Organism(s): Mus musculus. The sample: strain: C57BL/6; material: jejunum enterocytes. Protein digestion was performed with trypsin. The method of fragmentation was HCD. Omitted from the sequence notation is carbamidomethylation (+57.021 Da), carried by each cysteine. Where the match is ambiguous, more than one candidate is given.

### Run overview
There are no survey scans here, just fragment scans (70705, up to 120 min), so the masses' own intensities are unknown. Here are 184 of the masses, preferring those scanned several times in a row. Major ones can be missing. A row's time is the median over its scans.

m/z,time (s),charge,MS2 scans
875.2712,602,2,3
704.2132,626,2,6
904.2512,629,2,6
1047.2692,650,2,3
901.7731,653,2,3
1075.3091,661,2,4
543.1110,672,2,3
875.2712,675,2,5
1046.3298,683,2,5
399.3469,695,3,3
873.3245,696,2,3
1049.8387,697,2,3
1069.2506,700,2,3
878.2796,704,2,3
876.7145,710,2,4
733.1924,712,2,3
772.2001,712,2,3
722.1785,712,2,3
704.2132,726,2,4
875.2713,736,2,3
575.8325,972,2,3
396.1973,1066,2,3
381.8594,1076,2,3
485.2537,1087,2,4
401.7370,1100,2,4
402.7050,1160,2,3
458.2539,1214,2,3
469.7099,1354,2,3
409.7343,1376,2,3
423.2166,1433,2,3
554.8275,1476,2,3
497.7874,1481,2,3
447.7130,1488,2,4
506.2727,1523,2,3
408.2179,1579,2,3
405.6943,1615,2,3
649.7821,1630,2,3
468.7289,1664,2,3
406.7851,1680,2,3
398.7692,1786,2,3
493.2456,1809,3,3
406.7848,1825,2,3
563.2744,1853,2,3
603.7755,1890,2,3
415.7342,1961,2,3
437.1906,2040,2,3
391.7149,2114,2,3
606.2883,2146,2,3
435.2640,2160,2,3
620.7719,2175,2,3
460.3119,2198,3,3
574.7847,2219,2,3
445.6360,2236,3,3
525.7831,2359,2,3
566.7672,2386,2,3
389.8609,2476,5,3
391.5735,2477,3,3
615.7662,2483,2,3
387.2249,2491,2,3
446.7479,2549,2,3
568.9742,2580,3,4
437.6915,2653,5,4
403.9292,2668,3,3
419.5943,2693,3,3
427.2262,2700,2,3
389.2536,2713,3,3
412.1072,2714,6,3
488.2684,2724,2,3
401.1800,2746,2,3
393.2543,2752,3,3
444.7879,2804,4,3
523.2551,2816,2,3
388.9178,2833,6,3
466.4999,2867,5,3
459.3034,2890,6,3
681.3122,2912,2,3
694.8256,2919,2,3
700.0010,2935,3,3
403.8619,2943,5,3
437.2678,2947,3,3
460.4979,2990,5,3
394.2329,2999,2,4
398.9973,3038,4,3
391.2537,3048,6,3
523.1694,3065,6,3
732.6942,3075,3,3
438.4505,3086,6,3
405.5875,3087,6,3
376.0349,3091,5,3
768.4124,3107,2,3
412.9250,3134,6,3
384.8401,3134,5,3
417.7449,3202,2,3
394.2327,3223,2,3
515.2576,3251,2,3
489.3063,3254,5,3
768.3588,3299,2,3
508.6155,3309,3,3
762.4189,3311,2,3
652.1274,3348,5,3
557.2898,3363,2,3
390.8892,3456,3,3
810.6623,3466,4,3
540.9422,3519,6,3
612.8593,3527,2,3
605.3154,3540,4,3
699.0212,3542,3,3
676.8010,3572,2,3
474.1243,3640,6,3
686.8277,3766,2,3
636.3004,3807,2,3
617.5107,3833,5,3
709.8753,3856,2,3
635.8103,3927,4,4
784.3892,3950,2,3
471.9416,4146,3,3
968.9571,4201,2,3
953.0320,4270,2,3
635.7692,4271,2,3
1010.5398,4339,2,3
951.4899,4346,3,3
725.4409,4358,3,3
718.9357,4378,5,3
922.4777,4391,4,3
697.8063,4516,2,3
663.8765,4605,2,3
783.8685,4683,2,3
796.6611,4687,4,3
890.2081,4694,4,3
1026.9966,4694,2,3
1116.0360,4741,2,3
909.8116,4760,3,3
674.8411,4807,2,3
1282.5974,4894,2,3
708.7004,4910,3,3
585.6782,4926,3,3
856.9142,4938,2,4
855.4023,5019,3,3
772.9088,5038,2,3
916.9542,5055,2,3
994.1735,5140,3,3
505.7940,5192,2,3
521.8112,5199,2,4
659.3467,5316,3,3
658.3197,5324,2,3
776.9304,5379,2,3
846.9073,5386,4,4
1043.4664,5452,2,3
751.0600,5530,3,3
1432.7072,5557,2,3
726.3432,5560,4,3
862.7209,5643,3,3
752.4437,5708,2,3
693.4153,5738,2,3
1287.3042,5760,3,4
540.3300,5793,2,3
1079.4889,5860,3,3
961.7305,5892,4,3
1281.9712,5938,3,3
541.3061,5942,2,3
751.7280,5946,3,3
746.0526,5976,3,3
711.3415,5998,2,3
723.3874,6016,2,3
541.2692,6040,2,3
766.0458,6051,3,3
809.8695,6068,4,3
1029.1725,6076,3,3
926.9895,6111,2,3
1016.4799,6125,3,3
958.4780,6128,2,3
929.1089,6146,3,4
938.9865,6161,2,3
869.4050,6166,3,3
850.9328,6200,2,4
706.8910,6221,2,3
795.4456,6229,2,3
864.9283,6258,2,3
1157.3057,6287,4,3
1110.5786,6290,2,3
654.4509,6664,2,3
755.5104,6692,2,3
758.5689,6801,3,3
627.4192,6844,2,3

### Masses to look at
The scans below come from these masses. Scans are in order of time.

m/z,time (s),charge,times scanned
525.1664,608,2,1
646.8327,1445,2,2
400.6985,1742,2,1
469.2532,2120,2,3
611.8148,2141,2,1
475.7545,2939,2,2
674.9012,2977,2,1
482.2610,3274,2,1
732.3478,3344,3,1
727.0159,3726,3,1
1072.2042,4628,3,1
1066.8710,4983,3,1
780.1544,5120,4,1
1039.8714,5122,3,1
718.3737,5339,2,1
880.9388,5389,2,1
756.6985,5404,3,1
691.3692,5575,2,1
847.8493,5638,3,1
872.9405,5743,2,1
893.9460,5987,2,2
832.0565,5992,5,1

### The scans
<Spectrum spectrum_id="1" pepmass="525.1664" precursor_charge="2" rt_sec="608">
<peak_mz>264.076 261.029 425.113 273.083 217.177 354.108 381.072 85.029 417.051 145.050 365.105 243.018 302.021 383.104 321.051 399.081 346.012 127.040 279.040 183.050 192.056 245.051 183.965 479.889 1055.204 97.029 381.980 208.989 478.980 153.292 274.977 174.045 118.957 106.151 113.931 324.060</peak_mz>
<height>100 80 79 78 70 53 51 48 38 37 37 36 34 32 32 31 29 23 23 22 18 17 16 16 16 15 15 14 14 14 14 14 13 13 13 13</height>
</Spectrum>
Candidates, best first: no confident match

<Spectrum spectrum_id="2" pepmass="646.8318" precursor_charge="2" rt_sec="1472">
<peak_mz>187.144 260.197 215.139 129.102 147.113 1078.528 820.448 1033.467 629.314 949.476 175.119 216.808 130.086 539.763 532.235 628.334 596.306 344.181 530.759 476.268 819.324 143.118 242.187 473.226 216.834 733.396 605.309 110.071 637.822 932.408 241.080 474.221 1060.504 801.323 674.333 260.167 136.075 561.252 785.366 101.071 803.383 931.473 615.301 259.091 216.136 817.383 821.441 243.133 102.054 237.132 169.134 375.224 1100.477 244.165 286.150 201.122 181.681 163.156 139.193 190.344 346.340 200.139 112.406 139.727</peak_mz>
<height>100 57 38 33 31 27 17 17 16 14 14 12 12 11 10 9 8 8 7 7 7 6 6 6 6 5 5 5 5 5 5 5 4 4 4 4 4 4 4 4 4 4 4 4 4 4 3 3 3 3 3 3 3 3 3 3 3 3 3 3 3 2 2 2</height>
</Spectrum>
Candidates, best first:
- TLEESKETDIK: 99%
Peak annotations: E immonium at 102.054, y1-H2O at 129.102, y1-NH3 at 130.086, y1 at 147.113, a2 at 187.144, b2 at 215.139, EE-H2O internal at 241.080, y2-H2O at 242.187, LE internal at 243.133, EE internal at 259.091, y2 at 260.197, b3 at 344.181, y3 at 375.224, b4 at 473.226, EESK internal at 474.221, y4 at 476.268, y9-H2O++ at 530.759, y9++ at 539.763, y10++ at 596.306, y5 at 605.309, parent-H2O++ at 637.822, y6 at 733.396, b7 at 817.383, y7 at 820.448, y8-H2O at 931.473, y8 at 949.476, b9 at 1033.467, y9-H2O at 1060.504, y9 at 1078.528

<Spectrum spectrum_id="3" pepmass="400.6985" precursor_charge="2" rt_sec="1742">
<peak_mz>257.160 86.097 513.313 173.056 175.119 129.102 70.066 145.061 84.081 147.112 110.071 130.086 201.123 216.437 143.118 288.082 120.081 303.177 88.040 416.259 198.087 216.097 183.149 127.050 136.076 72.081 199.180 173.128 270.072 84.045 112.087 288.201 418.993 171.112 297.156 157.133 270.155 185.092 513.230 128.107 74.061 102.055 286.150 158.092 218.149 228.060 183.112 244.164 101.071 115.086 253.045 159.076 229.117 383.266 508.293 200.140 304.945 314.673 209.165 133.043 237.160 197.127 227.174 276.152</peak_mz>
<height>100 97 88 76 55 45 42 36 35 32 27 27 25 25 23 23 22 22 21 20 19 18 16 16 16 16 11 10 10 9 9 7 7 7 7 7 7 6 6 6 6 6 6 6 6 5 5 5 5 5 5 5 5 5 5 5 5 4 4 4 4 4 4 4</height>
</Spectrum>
Candidates, best first:
- DGDPLQR: 90%
Peak annotations: P immonium at 70.066, Q-NH3 immonium at 84.045, L/I immonium at 86.097, a1 at 88.040, Q immonium at 101.071, R-NH3 immonium at 112.087, a2 at 145.061, y1-NH3 at 158.092, b2 at 173.056, y1 at 175.119, y4++ at 257.160, b3-H2O at 270.072, y2-NH3 at 286.150, b3 at 288.082, y2 at 303.177, y5++ at 314.673, y3 at 416.259, y4 at 513.313

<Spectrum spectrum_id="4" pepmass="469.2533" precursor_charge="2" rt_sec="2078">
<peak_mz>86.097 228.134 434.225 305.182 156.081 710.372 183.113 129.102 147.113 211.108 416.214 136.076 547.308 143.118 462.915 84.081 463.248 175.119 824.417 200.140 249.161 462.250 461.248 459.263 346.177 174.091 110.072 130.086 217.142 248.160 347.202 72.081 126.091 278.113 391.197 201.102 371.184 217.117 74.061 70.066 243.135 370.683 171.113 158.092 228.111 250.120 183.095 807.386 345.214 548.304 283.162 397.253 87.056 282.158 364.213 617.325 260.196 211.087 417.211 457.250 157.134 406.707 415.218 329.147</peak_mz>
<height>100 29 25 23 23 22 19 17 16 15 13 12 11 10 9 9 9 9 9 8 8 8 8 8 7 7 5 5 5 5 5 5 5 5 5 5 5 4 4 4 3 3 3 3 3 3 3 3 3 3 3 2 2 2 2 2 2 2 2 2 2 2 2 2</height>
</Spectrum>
Candidates, best first:
- LNYIEGTK: 99%
Peak annotations: T immonium at 74.061, K-NH3 immonium at 84.081, L/I immonium at 86.097, N immonium at 87.056, y1-H2O at 129.102, y1-NH3 at 130.086, Y immonium at 136.076, y1 at 147.113, a2 at 200.140, b2-NH3 at 211.108, b2 at 228.134, IE internal at 243.135, y2 at 248.160, NY-CO internal at 250.120, NY internal at 278.113, y3 at 305.182, b3 at 391.197, y4-H2O at 416.214, y4 at 434.225, y5 at 547.308, y6 at 710.372, y7-NH3 at 807.386, y7 at 824.417

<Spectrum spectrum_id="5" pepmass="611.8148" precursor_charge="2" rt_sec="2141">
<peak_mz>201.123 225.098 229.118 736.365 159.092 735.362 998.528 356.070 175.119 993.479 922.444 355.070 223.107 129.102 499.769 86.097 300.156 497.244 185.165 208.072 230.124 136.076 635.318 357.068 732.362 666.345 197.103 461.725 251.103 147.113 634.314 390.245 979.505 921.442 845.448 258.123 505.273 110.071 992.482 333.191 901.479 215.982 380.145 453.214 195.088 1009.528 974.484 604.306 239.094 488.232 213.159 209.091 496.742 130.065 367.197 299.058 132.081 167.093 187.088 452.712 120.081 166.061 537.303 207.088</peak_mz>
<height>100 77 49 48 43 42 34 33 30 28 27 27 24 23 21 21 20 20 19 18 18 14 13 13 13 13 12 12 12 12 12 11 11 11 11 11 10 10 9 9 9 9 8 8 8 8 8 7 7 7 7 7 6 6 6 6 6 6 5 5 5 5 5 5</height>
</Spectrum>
Candidates, best first:
- SHPPTQLEWK: 90%
Peak annotations: L/I immonium at 86.097, H immonium at 110.071, y1-H2O at 129.102, y1 at 147.113, W immonium at 159.092, a2 at 197.103, b2-H2O at 207.088, b2 at 225.098, y2 at 333.191, y8++ at 499.769, PPTQL internal at 537.303, PPTQLE internal at 666.345, y7 at 901.479, y8 at 998.528
Looks chimeric with: DIAWTEDSKR [z=2] - y1 at 175.119, b2 at 229.118, b3 at 300.156, y3 at 390.245, y4 at 505.273, y5 at 634.314, y6 at 735.362, y7 at 921.442, y8 at 992.482

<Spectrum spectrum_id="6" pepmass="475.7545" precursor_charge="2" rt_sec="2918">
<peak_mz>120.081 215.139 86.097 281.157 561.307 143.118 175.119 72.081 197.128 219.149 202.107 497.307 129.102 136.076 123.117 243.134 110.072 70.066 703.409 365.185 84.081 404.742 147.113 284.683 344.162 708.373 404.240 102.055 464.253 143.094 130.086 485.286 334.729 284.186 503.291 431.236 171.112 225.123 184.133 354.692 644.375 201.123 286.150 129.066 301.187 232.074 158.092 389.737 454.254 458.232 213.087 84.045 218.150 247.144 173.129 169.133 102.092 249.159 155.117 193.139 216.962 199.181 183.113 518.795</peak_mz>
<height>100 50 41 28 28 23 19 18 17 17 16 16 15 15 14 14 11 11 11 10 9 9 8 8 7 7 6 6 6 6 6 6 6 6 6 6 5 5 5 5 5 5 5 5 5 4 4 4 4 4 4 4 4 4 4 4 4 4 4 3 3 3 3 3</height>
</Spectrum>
Candidates, best first:
- EIFPVM(ox)AK: 99%
Peak annotations: P immonium at 70.066, V immonium at 72.081, E-H2O immonium at 84.045, K-NH3 immonium at 84.081, L/I immonium at 86.097, a1 at 102.055, F immonium at 120.081, y1-H2O at 129.102, y1-NH3 at 130.086, y1 at 147.113, PV-CO internal at 169.133, PV internal at 197.128, y2-NH3 at 201.123, a2 at 215.139, y2 at 218.150, b2-H2O at 225.123, b2 at 243.134, y5-CH4SO++ at 249.159, y5++ at 281.157, y3-CH4SO at 301.187, PVM(ox) internal at 344.162, y6++ at 354.692, y3 at 365.185, y4 at 464.253, y5-CH4SO at 497.307, y5 at 561.307, y6-CH4SO at 644.375, y6 at 708.373

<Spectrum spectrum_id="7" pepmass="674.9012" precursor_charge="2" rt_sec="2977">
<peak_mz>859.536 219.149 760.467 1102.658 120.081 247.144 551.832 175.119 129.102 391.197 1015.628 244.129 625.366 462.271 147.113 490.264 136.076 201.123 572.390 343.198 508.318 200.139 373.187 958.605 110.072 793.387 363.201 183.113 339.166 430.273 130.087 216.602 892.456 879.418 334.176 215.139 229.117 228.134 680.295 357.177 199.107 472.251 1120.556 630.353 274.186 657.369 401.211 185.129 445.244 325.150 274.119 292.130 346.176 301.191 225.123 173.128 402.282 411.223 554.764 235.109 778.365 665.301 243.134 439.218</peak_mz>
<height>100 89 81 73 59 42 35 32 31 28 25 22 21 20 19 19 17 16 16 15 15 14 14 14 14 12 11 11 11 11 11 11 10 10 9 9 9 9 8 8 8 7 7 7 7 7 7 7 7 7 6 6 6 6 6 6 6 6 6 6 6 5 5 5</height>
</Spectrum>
Candidates, best first:
- VFSGVVSTGLKVR: 99%
Peak annotations: F immonium at 120.081, y1 at 175.119, a2 at 219.149, FS internal at 235.109, SGV internal at 244.129, b2 at 247.144, FSG-H2O internal at 274.119, y2 at 274.186, FSG internal at 292.130, b3 at 334.176, SGVV internal at 343.198, a4 at 363.201, b4-H2O at 373.187, b4 at 391.197, y3 at 402.282, y8++ at 430.273, a5 at 462.271, b5-H2O at 472.251, b5 at 490.264, y10++ at 508.318, y11++ at 551.832, y5 at 572.390, y12++ at 625.366, y7 at 760.467, y8 at 859.536, y9 at 958.605, y10 at 1015.628, y11 at 1102.658

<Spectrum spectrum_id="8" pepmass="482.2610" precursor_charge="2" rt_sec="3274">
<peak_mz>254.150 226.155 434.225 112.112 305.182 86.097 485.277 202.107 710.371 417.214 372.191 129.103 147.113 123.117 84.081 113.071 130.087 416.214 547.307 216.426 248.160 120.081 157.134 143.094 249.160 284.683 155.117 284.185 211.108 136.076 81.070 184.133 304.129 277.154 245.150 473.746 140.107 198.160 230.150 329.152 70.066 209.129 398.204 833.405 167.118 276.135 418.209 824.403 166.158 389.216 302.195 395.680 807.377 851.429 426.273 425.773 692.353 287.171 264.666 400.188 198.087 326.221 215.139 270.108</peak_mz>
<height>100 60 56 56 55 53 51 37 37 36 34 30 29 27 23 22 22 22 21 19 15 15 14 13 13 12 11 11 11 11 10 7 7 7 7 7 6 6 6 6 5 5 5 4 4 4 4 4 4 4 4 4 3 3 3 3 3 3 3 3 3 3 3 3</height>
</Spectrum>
Relative to scan 4, the neutral mass is about 26.02 Da heavier. Shared peaks include scan 4's y1, y2, y3, y4, y5 and y6. Shifted by that mass: that scan's b2 to 254.150, b3 to 417.214.
Candidates, best first:
- (+26)-LNYIEGTK: 90%
Peak annotations: K-NH3 immonium at 84.081, L/I immonium at 86.097, a1 at 112.112, y1-H2O at 129.103, y1-NH3 at 130.087, Y immonium at 136.076, b1 at 140.107, y1 at 147.113, a2 at 226.155, y2-H2O at 230.150, y2 at 248.160, YI-CO internal at 249.160, b2 at 254.150, YI internal at 277.154, y3-H2O at 287.171, y3 at 305.182, a3 at 389.216, b3-NH3 at 400.188, y4-H2O at 416.214, b3 at 417.214, y4 at 434.225, parent-NH3++ at 473.746, y5 at 547.307, y6 at 710.371

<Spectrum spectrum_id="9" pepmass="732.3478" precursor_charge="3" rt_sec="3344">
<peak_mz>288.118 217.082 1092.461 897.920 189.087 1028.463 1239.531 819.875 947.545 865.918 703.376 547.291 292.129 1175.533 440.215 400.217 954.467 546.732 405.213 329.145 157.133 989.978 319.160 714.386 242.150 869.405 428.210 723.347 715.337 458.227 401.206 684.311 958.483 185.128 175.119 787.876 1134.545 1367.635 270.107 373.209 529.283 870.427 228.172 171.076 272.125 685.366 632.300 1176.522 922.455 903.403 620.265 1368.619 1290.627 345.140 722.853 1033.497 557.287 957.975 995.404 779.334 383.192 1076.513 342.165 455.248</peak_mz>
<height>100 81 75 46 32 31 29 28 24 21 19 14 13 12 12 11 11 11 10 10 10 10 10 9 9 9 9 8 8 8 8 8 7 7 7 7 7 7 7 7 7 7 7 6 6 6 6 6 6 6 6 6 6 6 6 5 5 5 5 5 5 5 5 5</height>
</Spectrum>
Candidates, best first:
- SEALGVGDVKFPSEM(ox)NAQGDK: 99%
Peak annotations: AL-CO internal at 157.133, AL internal at 185.128, a2 at 189.087, b2 at 217.082, VK internal at 228.172, ALG internal at 242.150, b3-H2O at 270.107, VGD internal at 272.125, b3 at 288.118, y3 at 319.160, GVGD internal at 329.145, a4 at 373.209, b4-H2O at 383.192, GDVK internal at 400.217, b4 at 401.206, b5-H2O at 440.215, b5 at 458.227, y10++ at 546.732, b6 at 557.287, y11++ at 620.265, y6 at 632.300, y12++ at 684.311, y7-CH4SO at 715.337, y7 at 779.334, y15-CH4SO++ at 787.876, y15++ at 819.875, b17-H2O++ at 865.918, y16++ at 869.405, y17++ at 897.920, y18-CH4SO++ at 922.455, y18++ at 954.467, y19-CH4SO++ at 957.975, y19-CH4SO++ isotope at 958.483, y19++ at 989.978, y9 at 995.404, y10-CH4SO at 1028.463, y10 at 1092.461, y11-CH4SO at 1175.533, y11 at 1239.531, y12 at 1367.635

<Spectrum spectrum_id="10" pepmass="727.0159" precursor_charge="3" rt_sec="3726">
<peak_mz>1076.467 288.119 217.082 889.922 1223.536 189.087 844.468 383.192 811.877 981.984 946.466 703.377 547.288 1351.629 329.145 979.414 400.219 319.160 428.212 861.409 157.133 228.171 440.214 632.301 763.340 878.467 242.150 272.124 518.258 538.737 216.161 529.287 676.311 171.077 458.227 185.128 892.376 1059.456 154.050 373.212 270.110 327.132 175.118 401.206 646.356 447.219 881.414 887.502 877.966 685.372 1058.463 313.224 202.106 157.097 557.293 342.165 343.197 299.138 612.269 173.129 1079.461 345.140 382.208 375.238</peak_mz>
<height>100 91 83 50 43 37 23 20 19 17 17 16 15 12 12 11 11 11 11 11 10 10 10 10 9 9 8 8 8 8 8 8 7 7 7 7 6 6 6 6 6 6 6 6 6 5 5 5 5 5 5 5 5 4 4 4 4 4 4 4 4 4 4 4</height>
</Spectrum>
Against scan 9, this peptide measures about 16.00 Da lighter. The peaks in common include scan 9's b2, b3, b4, b5, b6, y3 and y6. Moved by the same mass, divided by the ion's charge: that scan's y7 to 763.340, y9 to 979.414, y10 to 1076.467, y10++ to 538.737, y11 to 1223.536.
Candidates, best first:
- SEALGVGDVKFPSEMNAQGDK: 99%
Peak annotations: GV internal at 157.097, AL-CO internal at 157.133, AL internal at 185.128, a2 at 189.087, b2 at 217.082, VK internal at 228.171, ALG internal at 242.150, b3-H2O at 270.110, VGD internal at 272.124, b3 at 288.119, y3 at 319.160, GVGD internal at 329.145, DVK internal at 343.197, VKF internal at 375.238, b4-H2O at 383.192, GDVK internal at 400.219, b4 at 401.206, b5-H2O at 440.214, y4 at 447.219, b5 at 458.227, y5 at 518.258, y10++ at 538.737, b6 at 557.293, y11++ at 612.269, y6 at 632.301, y7 at 763.340, y15++ at 811.877, y16++ at 861.409, y17-NH3++ at 881.414, y17++ at 889.922, y8 at 892.376, y18++ at 946.466, y9 at 979.414, y19++ at 981.984, y10-H2O at 1058.463, y10 at 1076.467, y11 at 1223.536, y12 at 1351.629

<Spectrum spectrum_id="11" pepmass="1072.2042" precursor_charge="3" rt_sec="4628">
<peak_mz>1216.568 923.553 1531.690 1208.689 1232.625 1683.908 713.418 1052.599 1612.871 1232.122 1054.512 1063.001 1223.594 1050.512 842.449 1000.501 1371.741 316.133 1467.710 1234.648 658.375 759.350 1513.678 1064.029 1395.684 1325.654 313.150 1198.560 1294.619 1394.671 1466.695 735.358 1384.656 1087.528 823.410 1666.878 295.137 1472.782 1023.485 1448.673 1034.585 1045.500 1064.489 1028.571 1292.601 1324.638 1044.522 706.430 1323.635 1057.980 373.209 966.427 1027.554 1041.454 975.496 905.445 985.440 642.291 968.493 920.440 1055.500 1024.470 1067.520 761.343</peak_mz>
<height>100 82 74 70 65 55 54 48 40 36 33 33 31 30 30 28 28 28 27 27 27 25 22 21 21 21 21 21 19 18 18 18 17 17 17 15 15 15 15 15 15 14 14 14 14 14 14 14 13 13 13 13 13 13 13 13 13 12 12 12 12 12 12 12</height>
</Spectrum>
Candidates, best first:
- KDEGLTN(deam)GGTLEPAM(ox)PNTYGVEPLPQEVLK: 80%
Peak annotations: PNT-H2O internal at 295.137, PNT internal at 313.150, PAM(ox) internal at 316.133, y6 at 713.418, b7 at 759.350, y15++ at 842.449, y8 at 923.553, y9-H2O at 1034.585, y9 at 1052.599, b11 at 1087.528, b12-H2O at 1198.560, y11 at 1208.689, b12 at 1216.568, y12 at 1371.741, b14 at 1384.656, b15-H2O at 1513.678, b15 at 1531.690, y15-NH3 at 1666.878

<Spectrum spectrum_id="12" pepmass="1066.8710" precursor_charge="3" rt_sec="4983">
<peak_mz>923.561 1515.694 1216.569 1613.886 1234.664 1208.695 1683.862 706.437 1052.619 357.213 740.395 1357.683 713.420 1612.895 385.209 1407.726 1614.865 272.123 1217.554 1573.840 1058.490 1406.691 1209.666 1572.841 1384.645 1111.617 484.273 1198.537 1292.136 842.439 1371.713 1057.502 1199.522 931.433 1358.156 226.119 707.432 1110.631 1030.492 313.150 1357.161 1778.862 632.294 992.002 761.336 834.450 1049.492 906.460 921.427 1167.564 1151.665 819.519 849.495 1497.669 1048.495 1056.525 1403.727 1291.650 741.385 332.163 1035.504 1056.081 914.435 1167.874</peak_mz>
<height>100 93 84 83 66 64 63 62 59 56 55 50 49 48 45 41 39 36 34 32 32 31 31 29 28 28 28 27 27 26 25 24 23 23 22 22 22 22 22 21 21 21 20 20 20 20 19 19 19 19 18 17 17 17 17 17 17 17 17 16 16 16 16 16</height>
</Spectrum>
Candidates, best first:
- KDEGLTN(deam)GGTLEPAMPNTYGVEPLPQEVLK: 75%
Peak annotations: b2-H2O at 226.119, PNT internal at 313.150, y6++ at 357.213, y6 at 713.420, y15++ at 842.439, b18++ at 914.435, y8 at 923.561, y18++ at 992.002, y9 at 1052.619, y19++ at 1056.525, y10 at 1151.665, b12-H2O at 1198.537, b12-NH3 at 1199.522, y11 at 1208.695, b12 at 1216.569, b25++ at 1292.136, b14 at 1384.645, b15-H2O at 1497.669, b15 at 1515.694, y15 at 1683.862

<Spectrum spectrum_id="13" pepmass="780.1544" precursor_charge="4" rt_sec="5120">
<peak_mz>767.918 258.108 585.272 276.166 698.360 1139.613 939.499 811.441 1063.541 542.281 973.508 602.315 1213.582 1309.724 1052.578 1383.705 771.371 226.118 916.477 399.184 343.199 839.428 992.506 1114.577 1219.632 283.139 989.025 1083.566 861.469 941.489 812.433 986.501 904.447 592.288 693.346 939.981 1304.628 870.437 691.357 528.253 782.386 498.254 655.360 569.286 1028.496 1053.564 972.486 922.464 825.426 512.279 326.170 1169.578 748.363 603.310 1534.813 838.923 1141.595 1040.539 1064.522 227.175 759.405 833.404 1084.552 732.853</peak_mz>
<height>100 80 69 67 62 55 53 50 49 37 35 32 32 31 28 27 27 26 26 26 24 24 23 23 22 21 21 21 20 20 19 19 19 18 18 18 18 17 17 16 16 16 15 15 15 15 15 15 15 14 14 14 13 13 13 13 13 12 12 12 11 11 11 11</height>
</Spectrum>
Candidates, best first:
- AEGLGNYSVHLVEVDPQGLSLQLLGHDTR: 99%
Peak annotations: PQ internal at 226.118, LL internal at 227.175, b3 at 258.108, y2 at 276.166, PQG internal at 283.139, y14+++ at 512.279, y4 at 528.253, y5 at 585.272, y12++ at 655.360, y6 at 698.360, y14-NH3++ at 759.405, y14++ at 767.918, y7 at 811.441, y15++ at 825.426, y25+++ at 916.477, y8-NH3 at 922.464, y8 at 939.499, y18++ at 989.025, b10 at 1028.496, y9 at 1052.578, y10 at 1139.613, y12 at 1309.724, y14 at 1534.813

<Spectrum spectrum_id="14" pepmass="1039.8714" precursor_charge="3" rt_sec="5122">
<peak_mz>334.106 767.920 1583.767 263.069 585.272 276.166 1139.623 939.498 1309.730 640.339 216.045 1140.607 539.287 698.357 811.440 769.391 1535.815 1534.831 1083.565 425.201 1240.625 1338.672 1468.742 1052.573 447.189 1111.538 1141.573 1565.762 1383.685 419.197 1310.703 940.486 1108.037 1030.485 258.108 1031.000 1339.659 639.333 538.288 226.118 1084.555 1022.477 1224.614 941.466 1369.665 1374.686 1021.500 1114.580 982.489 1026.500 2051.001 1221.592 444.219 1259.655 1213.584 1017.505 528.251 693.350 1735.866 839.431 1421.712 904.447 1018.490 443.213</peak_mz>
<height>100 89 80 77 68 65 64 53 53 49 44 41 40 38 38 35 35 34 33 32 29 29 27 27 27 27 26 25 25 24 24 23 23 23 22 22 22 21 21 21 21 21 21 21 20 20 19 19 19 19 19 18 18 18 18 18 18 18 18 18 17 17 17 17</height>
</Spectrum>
The same neutral mass as scan 13, in a different charge state and at about the same time. Recurring here: that scan's y6, y7, y8, y9, y10, y12, y14 and y14++.
Candidates, best first:
- AEGLGNYSVHLVEVDPQGLSLQLLGHDTR: 99%
Peak annotations: b3 at 258.108, y2 at 276.166, VEVD internal at 443.213, y4 at 528.251, y5 at 585.272, y6 at 698.357, y14++ at 767.920, y7 at 811.440, y8 at 939.498, y9 at 1052.573, y10 at 1139.623, b12 at 1240.625, y12 at 1309.730, b13 at 1369.665, b27++ at 1421.712, b14 at 1468.742, y14 at 1534.831, b15-H2O at 1565.762, b15 at 1583.767

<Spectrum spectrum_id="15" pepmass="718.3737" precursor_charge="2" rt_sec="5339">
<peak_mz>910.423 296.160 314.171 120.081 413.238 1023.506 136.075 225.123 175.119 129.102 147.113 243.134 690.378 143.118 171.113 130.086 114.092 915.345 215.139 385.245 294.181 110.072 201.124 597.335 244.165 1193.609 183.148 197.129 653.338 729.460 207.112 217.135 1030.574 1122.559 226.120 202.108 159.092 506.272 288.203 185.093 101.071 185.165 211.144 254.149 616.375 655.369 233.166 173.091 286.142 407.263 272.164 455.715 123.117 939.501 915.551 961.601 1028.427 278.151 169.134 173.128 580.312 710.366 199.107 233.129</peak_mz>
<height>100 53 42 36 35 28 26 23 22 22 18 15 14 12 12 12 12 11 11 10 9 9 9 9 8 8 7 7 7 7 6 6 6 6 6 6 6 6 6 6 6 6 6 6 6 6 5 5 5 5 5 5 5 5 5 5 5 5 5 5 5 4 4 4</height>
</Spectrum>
Candidates, best first:
- (ac)-VTAVIPCFPYAR: 85%
Peak annotations: a1 at 114.092, F immonium at 120.081, Y immonium at 136.075, AV-CO internal at 143.118, AV internal at 171.113, TA internal at 173.091, y1 at 175.119, IP-CO internal at 183.148, IP internal at 211.144, a2 at 215.139, b2-H2O at 225.123, b2 at 243.134, b3-H2O at 296.160, b3 at 314.171, a4 at 385.245, b4 at 413.238, y7++ at 455.715, y4 at 506.272, y5 at 653.338, y7 at 910.423, y8 at 1023.506, y10 at 1193.609

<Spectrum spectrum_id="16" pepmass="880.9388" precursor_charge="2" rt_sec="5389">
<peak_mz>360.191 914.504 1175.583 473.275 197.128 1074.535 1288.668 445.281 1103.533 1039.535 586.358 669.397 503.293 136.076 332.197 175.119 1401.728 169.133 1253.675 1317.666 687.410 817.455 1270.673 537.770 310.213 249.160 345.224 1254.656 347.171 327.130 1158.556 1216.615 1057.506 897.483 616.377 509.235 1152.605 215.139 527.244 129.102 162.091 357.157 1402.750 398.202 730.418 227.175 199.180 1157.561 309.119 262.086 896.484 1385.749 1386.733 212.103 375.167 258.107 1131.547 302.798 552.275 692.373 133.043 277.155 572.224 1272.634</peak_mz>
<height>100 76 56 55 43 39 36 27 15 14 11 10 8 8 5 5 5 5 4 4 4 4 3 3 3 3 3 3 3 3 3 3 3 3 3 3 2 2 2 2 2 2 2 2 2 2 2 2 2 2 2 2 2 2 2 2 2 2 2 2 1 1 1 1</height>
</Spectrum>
Candidates, best first:
- EGASVTLPYQVFFM(ox)R: 90%
Peak annotations: Y immonium at 136.076, y1 at 175.119, b3 at 258.107, b4-H2O at 327.130, b6-H2O at 527.244, y8++ at 552.275, y8-CH4SO at 1039.535, y8 at 1103.533, y9 at 1216.615, y10 at 1317.666

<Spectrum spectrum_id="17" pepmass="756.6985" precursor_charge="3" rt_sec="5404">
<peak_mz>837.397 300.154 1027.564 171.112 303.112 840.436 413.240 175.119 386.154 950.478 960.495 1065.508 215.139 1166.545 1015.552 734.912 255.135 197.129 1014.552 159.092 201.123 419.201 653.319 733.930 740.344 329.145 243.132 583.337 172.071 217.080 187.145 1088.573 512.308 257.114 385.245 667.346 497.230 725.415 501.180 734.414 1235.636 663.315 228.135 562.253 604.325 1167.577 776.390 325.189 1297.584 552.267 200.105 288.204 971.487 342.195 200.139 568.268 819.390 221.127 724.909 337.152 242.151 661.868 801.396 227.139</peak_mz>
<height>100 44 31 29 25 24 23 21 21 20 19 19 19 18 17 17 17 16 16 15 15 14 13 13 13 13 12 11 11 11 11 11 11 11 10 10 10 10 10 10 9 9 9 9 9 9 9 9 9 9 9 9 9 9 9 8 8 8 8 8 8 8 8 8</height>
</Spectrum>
Candidates, best first:
- AVEIVAQEMMTDLPSTFEEK: 99%
Peak annotations: b2 at 171.112, b3 at 300.154, AQE internal at 329.145, a4 at 385.245, b4 at 413.240, y7++ at 419.201, b5 at 512.308, y4 at 552.267, PSTFE internal at 562.253, b6 at 583.337, y5 at 653.319, y6 at 740.344, y7-H2O at 819.390, y7 at 837.397, b8 at 840.436, y8 at 950.478, b9 at 971.487, y9 at 1065.508, y10 at 1166.545, y11 at 1297.584
Looks chimeric with: NGMVEDWDSFQAILDHTYK [z=3] - b2 at 172.071, b3 at 303.112, y6 at 776.390, y9 at 1088.573, y10 at 1235.636

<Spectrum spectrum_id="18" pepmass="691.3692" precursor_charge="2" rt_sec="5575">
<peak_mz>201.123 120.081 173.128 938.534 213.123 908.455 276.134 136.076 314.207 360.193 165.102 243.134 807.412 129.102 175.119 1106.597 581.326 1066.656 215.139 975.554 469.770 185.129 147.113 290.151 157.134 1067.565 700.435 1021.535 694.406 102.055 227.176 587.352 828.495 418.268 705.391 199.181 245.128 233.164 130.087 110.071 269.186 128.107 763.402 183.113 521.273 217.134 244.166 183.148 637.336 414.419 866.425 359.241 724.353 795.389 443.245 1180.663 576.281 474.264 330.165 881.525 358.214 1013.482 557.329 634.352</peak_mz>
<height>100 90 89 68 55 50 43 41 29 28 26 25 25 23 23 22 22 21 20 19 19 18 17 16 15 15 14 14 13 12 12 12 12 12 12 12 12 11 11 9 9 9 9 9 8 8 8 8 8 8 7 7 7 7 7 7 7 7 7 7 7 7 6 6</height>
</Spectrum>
Candidates, best first:
- FQMFQLIDIAR: 99%
Peak annotations: F immonium at 120.081, y1 at 175.119, b2 at 276.134, y3 at 359.241, y4 at 474.264, y5 at 587.352, y6 at 700.435, b6 at 795.389, y7 at 828.495, b7 at 908.455, y8 at 975.554, y9 at 1106.597
Looks chimeric with: SLLEPFIYLASK [z=2] - y1 at 147.113, b2 at 201.123, b3 at 314.207, y4 at 418.268, y5 at 581.326, y8 at 938.534, y10 at 1180.663

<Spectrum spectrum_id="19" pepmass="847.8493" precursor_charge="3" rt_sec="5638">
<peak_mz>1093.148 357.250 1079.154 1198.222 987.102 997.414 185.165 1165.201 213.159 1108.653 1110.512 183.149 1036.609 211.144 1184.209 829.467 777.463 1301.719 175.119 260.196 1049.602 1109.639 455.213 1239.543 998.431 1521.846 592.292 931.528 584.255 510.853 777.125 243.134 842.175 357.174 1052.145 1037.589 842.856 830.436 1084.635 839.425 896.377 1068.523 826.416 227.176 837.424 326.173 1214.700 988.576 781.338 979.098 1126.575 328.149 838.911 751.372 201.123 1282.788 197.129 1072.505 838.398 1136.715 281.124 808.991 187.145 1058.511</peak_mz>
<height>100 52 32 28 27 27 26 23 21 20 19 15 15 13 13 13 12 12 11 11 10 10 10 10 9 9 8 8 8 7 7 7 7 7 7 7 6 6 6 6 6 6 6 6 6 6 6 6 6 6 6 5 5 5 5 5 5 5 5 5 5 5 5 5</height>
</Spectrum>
Candidates, best first:
- LVINEPNRLPLFDAIRPLIPLK: 99%
Peak annotations: LP-CO internal at 183.149, a2 at 185.165, LP internal at 211.144, b2 at 213.159, LI internal at 227.176, y2 at 260.196, y3 at 357.250, y9++ at 510.853, parent-NH3+++ at 842.175, b16++ at 931.528, y17++ at 987.102, b18++ at 1036.609, b9 at 1049.602, b19-NH3++ at 1084.635, b19++ at 1093.148, y19++ at 1108.653, y20++ at 1165.201, b21++ at 1198.222, y11 at 1282.788, b13 at 1521.846

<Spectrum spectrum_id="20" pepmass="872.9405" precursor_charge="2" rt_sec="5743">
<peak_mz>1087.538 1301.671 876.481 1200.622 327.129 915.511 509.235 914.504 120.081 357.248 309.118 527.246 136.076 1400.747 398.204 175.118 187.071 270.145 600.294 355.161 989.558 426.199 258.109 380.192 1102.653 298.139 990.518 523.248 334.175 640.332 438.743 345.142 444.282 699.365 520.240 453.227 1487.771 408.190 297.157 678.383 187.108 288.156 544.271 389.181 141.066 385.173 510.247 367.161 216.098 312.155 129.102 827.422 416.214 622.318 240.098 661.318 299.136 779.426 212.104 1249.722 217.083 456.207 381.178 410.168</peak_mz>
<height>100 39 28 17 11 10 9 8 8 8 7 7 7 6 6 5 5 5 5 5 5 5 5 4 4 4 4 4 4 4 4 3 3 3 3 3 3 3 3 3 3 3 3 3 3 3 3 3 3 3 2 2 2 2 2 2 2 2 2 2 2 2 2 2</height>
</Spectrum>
Against scan 16, this peptide measures about 16.00 Da lighter. Recurring here: scan 16's b3 and y1. Shifted by that mass, divided by the ion's charge: that scan's y8 to 1087.538, y8++ to 544.271, y9 to 1200.622, y10 to 1301.671.
Candidates, best first:
- EGASVTLPYQVFFMR: 99%
Peak annotations: F immonium at 120.081, Y immonium at 136.076, y1 at 175.118, b2 at 187.071, SV internal at 187.108, GAS internal at 216.098, b3-H2O at 240.098, b3 at 258.109, SVT-H2O internal at 270.145, SVT internal at 288.156, b4-H2O at 327.129, b4 at 345.142, PYQ internal at 389.181, b5-H2O at 426.199, y3 at 453.227, b6-H2O at 527.246, y8++ at 544.271, y4 at 600.294, b7-H2O at 640.332, y5 at 699.365, y6 at 827.422, y8 at 1087.538, y9 at 1200.622, y10 at 1301.671, y11 at 1400.747, y12 at 1487.771

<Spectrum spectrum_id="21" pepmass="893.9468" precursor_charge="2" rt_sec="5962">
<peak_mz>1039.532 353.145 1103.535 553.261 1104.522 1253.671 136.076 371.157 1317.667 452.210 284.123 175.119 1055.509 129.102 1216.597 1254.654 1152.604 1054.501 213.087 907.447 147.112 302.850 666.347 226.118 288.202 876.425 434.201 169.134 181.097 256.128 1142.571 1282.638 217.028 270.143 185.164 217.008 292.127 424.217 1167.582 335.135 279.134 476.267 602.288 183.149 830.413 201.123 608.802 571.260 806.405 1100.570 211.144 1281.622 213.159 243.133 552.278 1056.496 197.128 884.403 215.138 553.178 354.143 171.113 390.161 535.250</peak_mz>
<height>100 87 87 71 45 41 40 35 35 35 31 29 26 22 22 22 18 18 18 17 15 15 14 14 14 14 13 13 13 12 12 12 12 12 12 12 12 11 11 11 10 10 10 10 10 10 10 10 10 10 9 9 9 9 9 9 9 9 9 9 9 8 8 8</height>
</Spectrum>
Compared with scan 16, the neutral mass is about 26.02 Da heavier. The peaks in common include that scan's y1, y8, y8++ and y10. Shifted by that mass: that scan's b3 to 284.123.
Candidates, best first:
- (+26)-EGASVTLPYQVFFM(ox)R: 85%
Peak annotations: Y immonium at 136.076, y1 at 175.119, LP-CO internal at 183.149, TL-H2O internal at 197.128, VT internal at 201.123, LP internal at 211.144, b2 at 213.087, TL internal at 215.138, a3 at 256.128, b3 at 284.123, YQ internal at 292.127, b4-H2O at 353.145, b4 at 371.157, b5-H2O at 452.210, y8++ at 552.278, b6-H2O at 553.261, b7-H2O at 666.347, y8-CH4SO at 1039.532, b10-NH3 at 1055.509, y8 at 1103.535, y10-CH4SO at 1253.671, y10 at 1317.667

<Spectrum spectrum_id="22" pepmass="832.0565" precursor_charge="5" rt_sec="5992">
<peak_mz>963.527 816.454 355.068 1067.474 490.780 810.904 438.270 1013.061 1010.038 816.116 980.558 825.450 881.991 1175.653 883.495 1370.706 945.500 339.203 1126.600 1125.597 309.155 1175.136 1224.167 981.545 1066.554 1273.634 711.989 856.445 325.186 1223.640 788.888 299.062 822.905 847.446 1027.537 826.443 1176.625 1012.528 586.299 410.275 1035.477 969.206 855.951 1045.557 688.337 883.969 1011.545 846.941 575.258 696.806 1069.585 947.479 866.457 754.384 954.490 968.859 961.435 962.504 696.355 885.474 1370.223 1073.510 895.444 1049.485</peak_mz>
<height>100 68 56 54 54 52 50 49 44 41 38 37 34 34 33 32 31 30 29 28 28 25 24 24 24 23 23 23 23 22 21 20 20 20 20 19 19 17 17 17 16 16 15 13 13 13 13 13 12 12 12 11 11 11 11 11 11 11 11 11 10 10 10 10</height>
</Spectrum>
Candidates, best first:
- VPQLPGFSWIKPCLSPPNIVYIGLRDVEPPEHFILK: 90%
Peak annotations: PPN internal at 309.155, b3 at 325.186, PQL internal at 339.203, a4 at 410.275, b4 at 438.270, y8++ at 490.780, PGFSW internal at 575.258, y21+++ at 816.116, y14-H2O++ at 816.454, y14++ at 825.450, b8 at 826.443, b15-H2O++ at 846.941, b15-NH3++ at 847.446, b15++ at 855.951, b15++ isotope at 856.445, y15++ at 881.991, y7 at 883.495, y16++ at 963.527, y8 at 980.558, b18++ at 1010.038, b9 at 1012.528, y17++ at 1013.061, b19++ at 1066.554, y18++ at 1069.585, b10 at 1125.597, b10 isotope at 1126.600, y20++ at 1175.136

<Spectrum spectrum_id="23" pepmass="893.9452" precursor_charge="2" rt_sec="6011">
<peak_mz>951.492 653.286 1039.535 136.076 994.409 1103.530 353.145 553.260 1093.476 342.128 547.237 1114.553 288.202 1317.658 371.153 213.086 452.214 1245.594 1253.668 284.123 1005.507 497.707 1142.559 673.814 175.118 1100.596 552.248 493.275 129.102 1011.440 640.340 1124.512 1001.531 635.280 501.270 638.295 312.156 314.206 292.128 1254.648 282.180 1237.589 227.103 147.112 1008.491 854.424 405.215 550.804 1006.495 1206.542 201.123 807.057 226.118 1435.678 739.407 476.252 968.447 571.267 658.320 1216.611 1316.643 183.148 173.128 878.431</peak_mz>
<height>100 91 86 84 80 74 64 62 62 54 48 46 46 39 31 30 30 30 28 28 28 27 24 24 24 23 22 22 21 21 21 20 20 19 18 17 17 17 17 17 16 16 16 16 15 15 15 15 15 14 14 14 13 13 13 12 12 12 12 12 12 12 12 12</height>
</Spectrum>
The same precursor as scan 21. Shared peaks include that scan's b2, b3, b4, y1, y8 and y10.
Candidates, best first:
- (+26)-EGASVTLPYQVFFM(ox)R: 85%
Peak annotations: Y immonium at 136.076, y1 at 175.118, b2 at 213.086, b3 at 284.123, VTL internal at 314.206, b4-H2O at 353.145, b4 at 371.153, b5-H2O at 452.214, b6-H2O at 553.260, b6 at 571.267, y8-CH4SO at 1039.535, y8 at 1103.530, y9 at 1216.611, y10-CH4SO at 1253.668, y10 at 1317.658

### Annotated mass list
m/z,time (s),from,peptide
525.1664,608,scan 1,unknown
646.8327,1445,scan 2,TLEESKETDIK
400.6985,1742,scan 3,DGDPLQR
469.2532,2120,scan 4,LNYIEGTK
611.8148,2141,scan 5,SHPPTQLEWK
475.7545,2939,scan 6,EIFPVM(ox)AK
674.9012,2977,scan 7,VFSGVVSTGLKVR
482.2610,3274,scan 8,(+26)-LNYIEGTK
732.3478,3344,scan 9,SEALGVGDVKFPSEM(ox)NAQGDK
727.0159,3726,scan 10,SEALGVGDVKFPSEMNAQGDK
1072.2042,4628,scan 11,KDEGLTN(deam)GGTLEPAM(ox)PNTYGVEPLPQEVLK (uncertain)
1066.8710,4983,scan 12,KDEGLTN(deam)GGTLEPAMPNTYGVEPLPQEVLK (uncertain)
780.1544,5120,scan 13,AEGLGNYSVHLVEVDPQGLSLQLLGHDTR
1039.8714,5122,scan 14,AEGLGNYSVHLVEVDPQGLSLQLLGHDTR
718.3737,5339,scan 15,(ac)-VTAVIPCFPYAR
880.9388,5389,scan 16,EGASVTLPYQVFFM(ox)R
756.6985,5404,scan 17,AVEIVAQEMMTDLPSTFEEK
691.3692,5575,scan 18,FQMFQLIDIAR
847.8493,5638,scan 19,LVINEPNRLPLFDAIRPLIPLK
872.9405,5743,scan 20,EGASVTLPYQVFFMR
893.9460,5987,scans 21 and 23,(+26)-EGASVTLPYQVFFM(ox)R
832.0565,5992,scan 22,VPQLPGFSWIKPCLSPPNIVYIGLRDVEPPEHFILK